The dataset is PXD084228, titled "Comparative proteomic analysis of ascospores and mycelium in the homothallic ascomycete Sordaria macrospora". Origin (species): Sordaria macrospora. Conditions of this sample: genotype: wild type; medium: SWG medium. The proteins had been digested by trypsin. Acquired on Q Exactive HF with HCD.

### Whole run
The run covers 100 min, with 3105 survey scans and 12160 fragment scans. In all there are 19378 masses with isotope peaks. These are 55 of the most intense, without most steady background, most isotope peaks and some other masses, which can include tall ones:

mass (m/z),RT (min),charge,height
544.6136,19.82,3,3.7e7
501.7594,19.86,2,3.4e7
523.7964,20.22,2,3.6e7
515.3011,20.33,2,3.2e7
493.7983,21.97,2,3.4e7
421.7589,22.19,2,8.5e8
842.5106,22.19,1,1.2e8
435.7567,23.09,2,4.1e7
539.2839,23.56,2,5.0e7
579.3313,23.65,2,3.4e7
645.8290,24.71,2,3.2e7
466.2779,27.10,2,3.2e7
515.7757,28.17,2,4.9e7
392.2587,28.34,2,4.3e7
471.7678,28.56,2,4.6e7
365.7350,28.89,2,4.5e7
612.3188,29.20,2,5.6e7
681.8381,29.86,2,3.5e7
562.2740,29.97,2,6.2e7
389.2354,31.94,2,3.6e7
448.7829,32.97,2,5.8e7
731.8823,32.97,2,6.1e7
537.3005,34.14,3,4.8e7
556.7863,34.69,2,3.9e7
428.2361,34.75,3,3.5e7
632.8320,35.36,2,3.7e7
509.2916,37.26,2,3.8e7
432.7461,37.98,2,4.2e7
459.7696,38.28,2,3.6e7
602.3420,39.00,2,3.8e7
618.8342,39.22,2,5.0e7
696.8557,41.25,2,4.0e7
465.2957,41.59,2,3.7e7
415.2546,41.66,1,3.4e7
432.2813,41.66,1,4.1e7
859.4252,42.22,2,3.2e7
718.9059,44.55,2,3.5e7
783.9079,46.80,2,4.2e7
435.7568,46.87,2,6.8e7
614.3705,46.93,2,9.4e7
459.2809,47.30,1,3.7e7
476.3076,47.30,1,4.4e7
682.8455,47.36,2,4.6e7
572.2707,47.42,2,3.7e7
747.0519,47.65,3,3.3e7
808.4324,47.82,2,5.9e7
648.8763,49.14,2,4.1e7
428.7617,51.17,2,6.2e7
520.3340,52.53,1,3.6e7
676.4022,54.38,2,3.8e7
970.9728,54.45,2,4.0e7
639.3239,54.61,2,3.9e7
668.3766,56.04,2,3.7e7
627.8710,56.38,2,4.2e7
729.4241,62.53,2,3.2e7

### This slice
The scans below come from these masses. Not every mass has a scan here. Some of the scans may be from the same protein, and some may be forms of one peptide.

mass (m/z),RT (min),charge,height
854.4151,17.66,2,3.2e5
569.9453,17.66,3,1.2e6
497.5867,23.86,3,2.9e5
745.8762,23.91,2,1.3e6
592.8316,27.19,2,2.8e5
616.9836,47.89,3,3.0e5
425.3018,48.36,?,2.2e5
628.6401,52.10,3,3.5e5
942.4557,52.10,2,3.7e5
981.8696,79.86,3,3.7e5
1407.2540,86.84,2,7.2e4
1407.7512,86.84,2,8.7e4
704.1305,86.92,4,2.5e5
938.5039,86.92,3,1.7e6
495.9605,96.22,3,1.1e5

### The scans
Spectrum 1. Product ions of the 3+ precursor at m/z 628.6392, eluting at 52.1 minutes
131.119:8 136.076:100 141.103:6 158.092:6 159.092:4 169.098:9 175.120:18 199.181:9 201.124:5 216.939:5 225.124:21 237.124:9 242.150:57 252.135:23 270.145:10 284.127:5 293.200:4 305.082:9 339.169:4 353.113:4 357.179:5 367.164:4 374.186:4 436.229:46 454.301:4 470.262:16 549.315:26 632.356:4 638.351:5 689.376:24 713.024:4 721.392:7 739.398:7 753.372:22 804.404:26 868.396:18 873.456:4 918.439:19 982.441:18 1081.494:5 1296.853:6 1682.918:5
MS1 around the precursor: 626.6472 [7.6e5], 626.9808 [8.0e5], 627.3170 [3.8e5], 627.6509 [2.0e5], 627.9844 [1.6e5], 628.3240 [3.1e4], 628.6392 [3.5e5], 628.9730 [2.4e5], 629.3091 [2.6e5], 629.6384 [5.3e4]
Possible peptides:
1. IQLDPATYNN(+0.98)GM(+15.99)IGGFR (0.90)
Source protein: Mitochondrial phosphate carrier protein (SMACR_04143, A0A8S8ZS97)
Peak identities: {"Y immonium": 136.076, "internal PA-CO": 141.103, "y1-NH3": 158.092, "internal PA": 169.098, "y1": 175.120, "b2-NH3": 225.124, "b2": 242.150, "internal PAT-H2O": 252.135, "internal PAT": 270.145, "internal QLD": 357.179, "y4": 436.229, "b4": 470.262, "y5": 549.315, "y6-CH4SO": 632.356, "b6": 638.351, "y7-CH4SO": 689.376, "b7-H2O": 721.392, "b7": 739.398, "y7": 753.372, "y8-CH4SO": 804.404, "y8": 868.396, "y9-CH4SO": 918.439, "y9": 982.441}

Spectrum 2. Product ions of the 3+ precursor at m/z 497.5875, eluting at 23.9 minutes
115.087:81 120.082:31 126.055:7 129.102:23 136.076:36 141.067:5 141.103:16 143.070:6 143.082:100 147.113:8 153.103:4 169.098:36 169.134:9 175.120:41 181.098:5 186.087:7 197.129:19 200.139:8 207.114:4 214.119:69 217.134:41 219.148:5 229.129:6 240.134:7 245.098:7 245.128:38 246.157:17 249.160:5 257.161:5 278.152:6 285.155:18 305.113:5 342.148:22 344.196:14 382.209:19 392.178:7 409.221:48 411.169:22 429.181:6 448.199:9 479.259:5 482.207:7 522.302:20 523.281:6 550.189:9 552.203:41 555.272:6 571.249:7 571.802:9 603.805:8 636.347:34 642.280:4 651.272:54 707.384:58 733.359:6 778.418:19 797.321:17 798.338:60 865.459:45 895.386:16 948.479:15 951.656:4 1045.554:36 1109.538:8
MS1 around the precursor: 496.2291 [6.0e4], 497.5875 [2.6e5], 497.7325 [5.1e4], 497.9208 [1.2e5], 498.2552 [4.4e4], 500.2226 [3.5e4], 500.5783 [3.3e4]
Possible peptides:
1. AAAAPPM(+15.99)SAANLYAR (0.99)
Source protein: Mitochondrial phosphate carrier protein (SMACR_04143, A0A8S8ZS97)
Peak identities: {"a2": 115.087, "Y immonium": 136.076, "internal AP-CO": 141.103, "b2": 143.082, "internal AP": 169.098, "y1": 175.120, "internal AN": 186.087, "b3": 214.119, "y2-NH3": 229.129, "internal AAP": 240.134, "y2": 246.157, "a4": 257.161, "b4": 285.155, "internal PPM(+15.99)": 342.148, "b5": 382.209, "y3": 409.221, "internal PPM(+15.99)S": 429.181, "b6": 479.259, "y4": 522.302, "y10²⁺": 555.272, "y11-CH4SO²⁺": 571.802, "y11²⁺": 603.805, "y5": 636.347, "y6": 707.384, "y7": 778.418, "y8": 865.459, "y10": 1109.538}

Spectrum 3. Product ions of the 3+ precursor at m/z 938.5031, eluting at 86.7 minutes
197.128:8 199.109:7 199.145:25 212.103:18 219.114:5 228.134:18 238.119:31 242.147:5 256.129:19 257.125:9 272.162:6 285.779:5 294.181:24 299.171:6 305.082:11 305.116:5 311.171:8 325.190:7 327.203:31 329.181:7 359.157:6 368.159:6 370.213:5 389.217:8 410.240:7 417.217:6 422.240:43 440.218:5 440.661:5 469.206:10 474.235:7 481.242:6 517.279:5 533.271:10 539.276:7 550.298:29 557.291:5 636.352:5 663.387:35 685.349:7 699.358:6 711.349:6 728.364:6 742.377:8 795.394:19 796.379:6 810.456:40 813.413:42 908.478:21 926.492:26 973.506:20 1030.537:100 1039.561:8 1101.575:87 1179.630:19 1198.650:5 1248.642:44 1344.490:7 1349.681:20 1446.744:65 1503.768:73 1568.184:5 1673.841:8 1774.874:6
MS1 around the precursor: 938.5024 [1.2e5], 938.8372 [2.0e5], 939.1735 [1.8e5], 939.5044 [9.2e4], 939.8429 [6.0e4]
Possible peptides:
1. VVQTEGAGALLTGIGPTFAGYFLQGAFK (0.99)
Source protein: Mitochondrial phosphate carrier protein (SMACR_04143, A0A8S8ZS97)
Peak identities: {"internal PT": 199.109, "b2": 199.145, "internal FA": 219.114, "internal VQ": 228.134, "internal GPT-H2O": 238.119, "internal GPT": 256.129, "internal QGA": 257.125, "internal LTG": 272.162, "y2": 294.181, "internal LQG": 299.171, "internal VQT-H2O": 311.171, "internal GIGP": 325.190, "b3": 327.203, "internal VQT": 329.181, "internal QTE": 359.157, "internal GYF": 368.159, "internal FLQ": 389.217, "b4-H2O": 410.240, "y4": 422.240, "internal PTFAG": 474.235, "internal GYFL": 481.242, "y5-NH3": 533.271, "b5-H2O": 539.276, "y5": 550.298, "b5": 557.291, "y6": 663.387, "b7": 685.349, "b8": 742.377, "b9-H2O": 795.394, "b9-NH3": 796.379, "y7": 810.456, "b9": 813.413, "b10-H2O": 908.478, "b10": 926.492, "y8": 973.506, "y9": 1030.537, "b11": 1039.561, "y10": 1101.575, "b13-H2O": 1179.630, "y11": 1248.642, "y12": 1349.681, "y13": 1446.744, "y14": 1503.768, "y16": 1673.841}

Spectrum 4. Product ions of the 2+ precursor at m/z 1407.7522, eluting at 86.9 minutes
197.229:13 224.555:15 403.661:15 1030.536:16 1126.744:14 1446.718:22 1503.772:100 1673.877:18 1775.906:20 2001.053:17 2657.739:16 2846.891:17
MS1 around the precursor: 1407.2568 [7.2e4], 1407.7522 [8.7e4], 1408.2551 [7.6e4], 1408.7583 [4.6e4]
Possible peptides:
1. VVQTEGAGALLTGIGPTFAGYFLQGAFK as its M+1 isotope (0.60)
2. something unlisted (0.40)
Source protein: Mitochondrial phosphate carrier protein (SMACR_04143, A0A8S8ZS97), if the peptide is right
Peak identities: {"y9": 1030.536, "y13": 1446.718, "y14": 1503.772, "y16": 1673.877, "y19": 2001.053}

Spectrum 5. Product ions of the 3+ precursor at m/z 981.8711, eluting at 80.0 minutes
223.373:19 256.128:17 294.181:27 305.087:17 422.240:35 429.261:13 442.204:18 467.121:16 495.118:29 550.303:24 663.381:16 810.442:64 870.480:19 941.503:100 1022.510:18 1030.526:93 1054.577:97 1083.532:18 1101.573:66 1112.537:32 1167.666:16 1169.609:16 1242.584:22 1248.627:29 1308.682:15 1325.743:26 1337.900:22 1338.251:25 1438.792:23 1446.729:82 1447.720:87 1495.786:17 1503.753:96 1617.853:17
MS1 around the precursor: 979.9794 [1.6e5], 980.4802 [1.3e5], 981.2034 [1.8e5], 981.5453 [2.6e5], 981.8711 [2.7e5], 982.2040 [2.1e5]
Possible peptides:
1. KVVQTEGAGALLTGIGPTFAGYFLQGAFK as its M+2 isotope (0.99)
Source protein: Mitochondrial phosphate carrier protein (SMACR_04143, A0A8S8ZS97)
Peak identities: {"internal GPT": 256.128, "y2": 294.181, "y4": 422.240, "y5": 550.303, "y6": 663.381, "y7": 810.442, "b9": 870.480, "b10": 941.503, "y9": 1030.526, "b11": 1054.577, "y10": 1101.573, "b12": 1167.666, "y11": 1248.627, "b14": 1325.743, "y13": 1446.729, "y13 M+1": 1447.720, "y14": 1503.753}

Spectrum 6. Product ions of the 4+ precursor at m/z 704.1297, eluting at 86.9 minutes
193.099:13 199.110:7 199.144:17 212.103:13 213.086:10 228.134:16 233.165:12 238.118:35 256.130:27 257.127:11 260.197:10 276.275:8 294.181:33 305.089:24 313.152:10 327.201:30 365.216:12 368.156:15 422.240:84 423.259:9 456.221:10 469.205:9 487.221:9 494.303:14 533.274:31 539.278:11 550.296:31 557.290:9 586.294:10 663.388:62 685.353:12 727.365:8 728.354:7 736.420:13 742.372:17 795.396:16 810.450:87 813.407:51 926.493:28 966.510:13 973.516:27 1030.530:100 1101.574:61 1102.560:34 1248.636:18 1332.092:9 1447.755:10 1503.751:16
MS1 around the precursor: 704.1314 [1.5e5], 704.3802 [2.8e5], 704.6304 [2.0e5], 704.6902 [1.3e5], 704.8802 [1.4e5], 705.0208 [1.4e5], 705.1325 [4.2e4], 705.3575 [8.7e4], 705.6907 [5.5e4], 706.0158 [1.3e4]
Same neutral mass as scan 3, in a different charge state and at about the same time. Recurring here: scan 3's y5, y6, y7, y8, y9, y10, y11 and y14.
Possible peptides:
1. VVQTEGAGALLTGIGPTFAGYFLQGAFK (0.99)
Source protein: Mitochondrial phosphate carrier protein (SMACR_04143, A0A8S8ZS97)
Peak identities: {"b2": 199.144, "internal VQ": 228.134, "internal GPT-H2O": 238.118, "internal GPT": 256.130, "y2": 294.181, "b3": 327.201, "y3": 365.216, "y4": 422.240, "y5-NH3": 533.274, "b5-H2O": 539.278, "y5": 550.296, "b5": 557.290, "y6": 663.388, "b7": 685.353, "b8": 742.372, "b9-H2O": 795.396, "y7": 810.450, "b9": 813.407, "b10": 926.493, "y8": 973.516, "y9": 1030.530, "y10": 1101.574, "y11": 1248.636, "b16-NH3": 1447.755, "y14": 1503.751}

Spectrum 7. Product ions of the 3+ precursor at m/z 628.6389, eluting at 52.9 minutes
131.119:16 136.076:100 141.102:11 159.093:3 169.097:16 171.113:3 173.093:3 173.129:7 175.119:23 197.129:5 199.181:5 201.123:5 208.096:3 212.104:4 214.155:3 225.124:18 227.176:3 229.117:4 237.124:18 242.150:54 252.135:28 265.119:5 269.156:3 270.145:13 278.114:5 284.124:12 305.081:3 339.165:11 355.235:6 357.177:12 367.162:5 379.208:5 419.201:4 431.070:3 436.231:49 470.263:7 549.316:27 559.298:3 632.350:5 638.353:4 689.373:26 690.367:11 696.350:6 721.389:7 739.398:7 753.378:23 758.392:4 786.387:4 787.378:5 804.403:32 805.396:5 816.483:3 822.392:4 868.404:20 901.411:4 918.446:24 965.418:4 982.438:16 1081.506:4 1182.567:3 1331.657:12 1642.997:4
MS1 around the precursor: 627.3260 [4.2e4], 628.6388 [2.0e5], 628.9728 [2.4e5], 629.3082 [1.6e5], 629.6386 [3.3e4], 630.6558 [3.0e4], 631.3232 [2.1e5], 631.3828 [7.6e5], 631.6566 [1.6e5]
Same precursor as scan 1. The peaks in common include that scan's b6, b7, y1, y4, y5, y7, y8 and y9.
Possible peptides:
1. IQLDPATYNN(+0.98)GM(+15.99)IGGFR (0.90)
Source protein: Mitochondrial phosphate carrier protein (SMACR_04143, A0A8S8ZS97)
Peak identities: {"Y immonium": 136.076, "internal PA-CO": 141.102, "internal PA": 169.097, "internal IG": 171.113, "internal AT": 173.093, "y1": 175.119, "internal LD-CO": 201.123, "a2": 214.155, "b2-NH3": 225.124, "internal LD": 229.117, "internal TY-CO": 237.124, "b2": 242.150, "internal PAT-H2O": 252.135, "internal TY": 265.119, "internal PAT": 270.145, "internal YN": 278.114, "internal DPA": 284.124, "b3": 355.235, "internal QLD": 357.177, "y3": 379.208, "y4-NH3": 419.201, "y4": 436.231, "b4": 470.263, "y5": 549.316, "y6-CH4SO": 632.350, "b6": 638.353, "y7-CH4SO": 689.373, "y6": 696.350, "b7-H2O": 721.389, "b7": 739.398, "y7": 753.378, "y8-CH4SO": 804.403, "y8": 868.404, "y9-CH4SO": 918.446, "y9-NH3": 965.418, "y9": 982.438, "y10-CH4SO": 1081.506}

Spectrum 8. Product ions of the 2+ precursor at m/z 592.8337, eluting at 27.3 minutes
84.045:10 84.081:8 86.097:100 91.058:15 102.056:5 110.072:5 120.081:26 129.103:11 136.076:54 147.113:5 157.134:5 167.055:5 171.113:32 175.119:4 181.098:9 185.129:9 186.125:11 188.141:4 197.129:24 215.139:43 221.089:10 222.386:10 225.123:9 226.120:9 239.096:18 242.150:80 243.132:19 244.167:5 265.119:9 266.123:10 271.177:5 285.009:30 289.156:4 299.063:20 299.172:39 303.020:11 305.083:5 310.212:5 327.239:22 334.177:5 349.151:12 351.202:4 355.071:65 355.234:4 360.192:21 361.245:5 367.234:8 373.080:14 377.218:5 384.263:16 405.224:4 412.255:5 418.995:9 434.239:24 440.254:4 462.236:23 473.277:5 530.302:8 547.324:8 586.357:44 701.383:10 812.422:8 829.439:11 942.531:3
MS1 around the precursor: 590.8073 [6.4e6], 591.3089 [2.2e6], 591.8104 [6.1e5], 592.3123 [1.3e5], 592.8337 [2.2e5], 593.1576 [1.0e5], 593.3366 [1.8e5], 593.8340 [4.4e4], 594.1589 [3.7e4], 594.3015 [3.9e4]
Possible peptides:
1. ELIQDPQTLK (0.99)
Source protein: Fumarylacetoacetase-like C-terminal domain-containing protein (SMACR_08050, A0A8S8ZQC6)
Peak identities: {"E-H2O immonium": 84.045, "K-NH3 immonium": 84.081, "L/I immonium": 86.097, "a1": 102.056, "y1-H2O": 129.103, "y1": 147.113, "a2": 215.139, "b2-H2O": 225.123, "b2": 243.132, "y6²⁺": 351.202, "internal LIQ": 355.234, "y3": 361.245, "internal PQTL": 440.254, "y5": 586.357, "y6": 701.383, "y7-NH3": 812.422, "y7": 829.439, "y8": 942.531}

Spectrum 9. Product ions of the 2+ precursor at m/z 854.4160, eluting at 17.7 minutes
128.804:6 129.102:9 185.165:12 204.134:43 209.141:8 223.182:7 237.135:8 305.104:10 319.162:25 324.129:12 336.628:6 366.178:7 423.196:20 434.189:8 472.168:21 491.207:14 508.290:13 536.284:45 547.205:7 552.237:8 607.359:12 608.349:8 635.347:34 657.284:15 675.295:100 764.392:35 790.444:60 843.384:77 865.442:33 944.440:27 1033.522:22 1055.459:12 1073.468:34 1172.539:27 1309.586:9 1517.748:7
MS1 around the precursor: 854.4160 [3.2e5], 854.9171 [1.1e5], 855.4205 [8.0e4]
Possible peptides:
1. LVGEHVETPAPSGDDGK (0.99)
Source protein: Copper acquisition factor BIM1-like domain-containing protein (SMACR_08026, A0A8S8ZWC9)
Peak identities: {"y1-H2O": 129.102, "a2": 185.165, "y2": 204.134, "internal HV-CO": 209.141, "internal HV": 237.135, "y3": 319.162, "internal GEH": 324.129, "internal EHV": 366.178, "internal VGEH": 423.196, "y4": 434.189, "internal PSGDD": 472.168, "y5": 491.207, "a5": 508.290, "b5": 536.284, "a6": 607.359, "b6": 635.347, "y7-H2O": 657.284, "y7": 675.295, "b7": 764.392, "y9": 843.384, "b8": 865.442, "y10": 944.440, "b10": 1033.522, "y11-H2O": 1055.459, "y11": 1073.468, "y12": 1172.539, "y13": 1309.586}

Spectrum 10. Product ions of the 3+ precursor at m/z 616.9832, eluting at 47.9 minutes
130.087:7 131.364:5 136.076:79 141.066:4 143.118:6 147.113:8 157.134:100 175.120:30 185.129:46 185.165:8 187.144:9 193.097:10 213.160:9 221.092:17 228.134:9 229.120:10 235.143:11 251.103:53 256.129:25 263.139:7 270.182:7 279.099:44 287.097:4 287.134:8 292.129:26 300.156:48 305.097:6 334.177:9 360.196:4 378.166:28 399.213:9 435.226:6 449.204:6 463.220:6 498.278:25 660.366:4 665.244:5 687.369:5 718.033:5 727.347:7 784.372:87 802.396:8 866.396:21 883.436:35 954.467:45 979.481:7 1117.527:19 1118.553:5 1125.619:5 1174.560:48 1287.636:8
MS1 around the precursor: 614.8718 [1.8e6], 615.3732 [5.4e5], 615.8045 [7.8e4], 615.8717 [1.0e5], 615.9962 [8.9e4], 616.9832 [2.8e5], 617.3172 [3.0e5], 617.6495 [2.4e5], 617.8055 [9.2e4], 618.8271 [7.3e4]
Possible peptides:
1. ALDYVLGYAVGNDVSHR (0.99)
Source protein: Fumarylacetoacetase-like C-terminal domain-containing protein (SMACR_08050, A0A8S8ZQC6)
Peak identities: {"Y immonium": 136.076, "a2": 157.134, "y1": 175.120, "b2": 185.129, "internal VL-CO": 185.165, "internal GY-CO": 193.097, "internal VL": 213.160, "internal GY": 221.092, "internal AVG": 228.134, "internal LD": 229.120, "internal YV-CO": 235.143, "internal DY-CO": 251.103, "internal YV": 263.139, "internal VLG": 270.182, "internal DY": 279.099, "internal GND": 287.097, "internal GYA": 292.129, "b3": 300.156, "internal LGY": 334.177, "internal DYV": 378.166, "y3": 399.213, "a4": 435.226, "b4": 463.220, "y4": 498.278, "y6": 727.347, "y7": 784.372, "y8": 883.436, "y9": 954.467, "y10": 1117.527, "y11": 1174.560, "y12": 1287.636}

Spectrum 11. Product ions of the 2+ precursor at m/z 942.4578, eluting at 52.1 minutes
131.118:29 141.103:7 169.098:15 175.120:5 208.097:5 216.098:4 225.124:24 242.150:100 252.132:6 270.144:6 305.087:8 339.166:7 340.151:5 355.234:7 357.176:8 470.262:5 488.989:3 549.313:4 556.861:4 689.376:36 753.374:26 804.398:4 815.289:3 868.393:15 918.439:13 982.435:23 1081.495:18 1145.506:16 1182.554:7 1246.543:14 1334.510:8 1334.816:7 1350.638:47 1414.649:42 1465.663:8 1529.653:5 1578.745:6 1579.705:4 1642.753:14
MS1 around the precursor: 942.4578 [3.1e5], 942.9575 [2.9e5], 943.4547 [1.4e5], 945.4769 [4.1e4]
Same neutral mass as scan 1, at another charge and at about the same time. Recurring here: scan 1's b2, b4, y1, y5, y7, y8 and y9.
Possible peptides:
1. IQLDPATYNN(+0.98)GM(+15.99)IGGFR (0.99)
Source protein: Mitochondrial phosphate carrier protein (SMACR_04143, A0A8S8ZS97)
Peak identities: {"internal PA-CO": 141.103, "internal PA": 169.098, "y1": 175.120, "b2-NH3": 225.124, "b2": 242.150, "internal PAT-H2O": 252.132, "internal PAT": 270.144, "b3": 355.234, "internal QLD": 357.176, "b4": 470.262, "y5": 549.313, "y7-CH4SO": 689.376, "y7": 753.374, "y8-CH4SO": 804.398, "y8": 868.393, "y9-CH4SO": 918.439, "y9": 982.435, "y10": 1145.506, "y11-CH4SO": 1182.554, "y11": 1246.543, "y13-CH4SO": 1350.638, "y13": 1414.649, "y14-CH4SO": 1465.663, "y14": 1529.653, "y15": 1642.753}

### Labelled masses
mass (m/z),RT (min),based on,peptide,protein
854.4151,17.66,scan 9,LVGEHVETPAPSGDDGK,Copper acquisition factor BIM1-like domain-containing protein (A0A8S8ZWC9)
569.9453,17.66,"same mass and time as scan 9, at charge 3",LVGEHVETPAPSGDDGK,Copper acquisition factor BIM1-like domain-containing protein (A0A8S8ZWC9)
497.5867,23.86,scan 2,AAAAPPM(+15.99)SAANLYAR,Mitochondrial phosphate carrier protein (A0A8S8ZS97)
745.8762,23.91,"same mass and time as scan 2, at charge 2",AAAAPPM(+15.99)SAANLYAR,Mitochondrial phosphate carrier protein (A0A8S8ZS97)
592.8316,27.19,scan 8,ELIQDPQTLK,Fumarylacetoacetase-like C-terminal domain-containing protein (A0A8S8ZQC6)
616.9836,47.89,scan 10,ALDYVLGYAVGNDVSHR,Fumarylacetoacetase-like C-terminal domain-containing protein (A0A8S8ZQC6)
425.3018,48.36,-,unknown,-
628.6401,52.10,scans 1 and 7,IQLDPATYNN(+0.98)GM(+15.99)IGGFR,Mitochondrial phosphate carrier protein (A0A8S8ZS97)
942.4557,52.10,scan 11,IQLDPATYNN(+0.98)GM(+15.99)IGGFR,Mitochondrial phosphate carrier protein (A0A8S8ZS97)
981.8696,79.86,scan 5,KVVQTEGAGALLTGIGPTFAGYFLQGAFK as its M+2 isotope,Mitochondrial phosphate carrier protein (A0A8S8ZS97)
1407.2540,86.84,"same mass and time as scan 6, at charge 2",VVQTEGAGALLTGIGPTFAGYFLQGAFK,Mitochondrial phosphate carrier protein (A0A8S8ZS97)
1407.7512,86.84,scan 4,VVQTEGAGALLTGIGPTFAGYFLQGAFK as its M+1 isotope (uncertain),"Mitochondrial phosphate carrier protein (A0A8S8ZS97), if the peptide is right"
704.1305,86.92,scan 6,VVQTEGAGALLTGIGPTFAGYFLQGAFK,Mitochondrial phosphate carrier protein (A0A8S8ZS97)
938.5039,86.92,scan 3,VVQTEGAGALLTGIGPTFAGYFLQGAFK,Mitochondrial phosphate carrier protein (A0A8S8ZS97)
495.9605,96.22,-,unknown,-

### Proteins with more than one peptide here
- Scans 1, 2, 3, 5, 6, 7 and 11: 4 peptides of Mitochondrial phosphate carrier protein (SMACR_04143, A0A8S8ZS97). These scans cover residues 17-31 and 57-102 of its 319 residues. Scan 4 may belong here too.
- Scans 8 and 10: 2 peptides of Fumarylacetoacetase-like C-terminal domain-containing protein (SMACR_08050, A0A8S8ZQC6). These scans cover residues 147-163 and 194-203 of its 293 residues.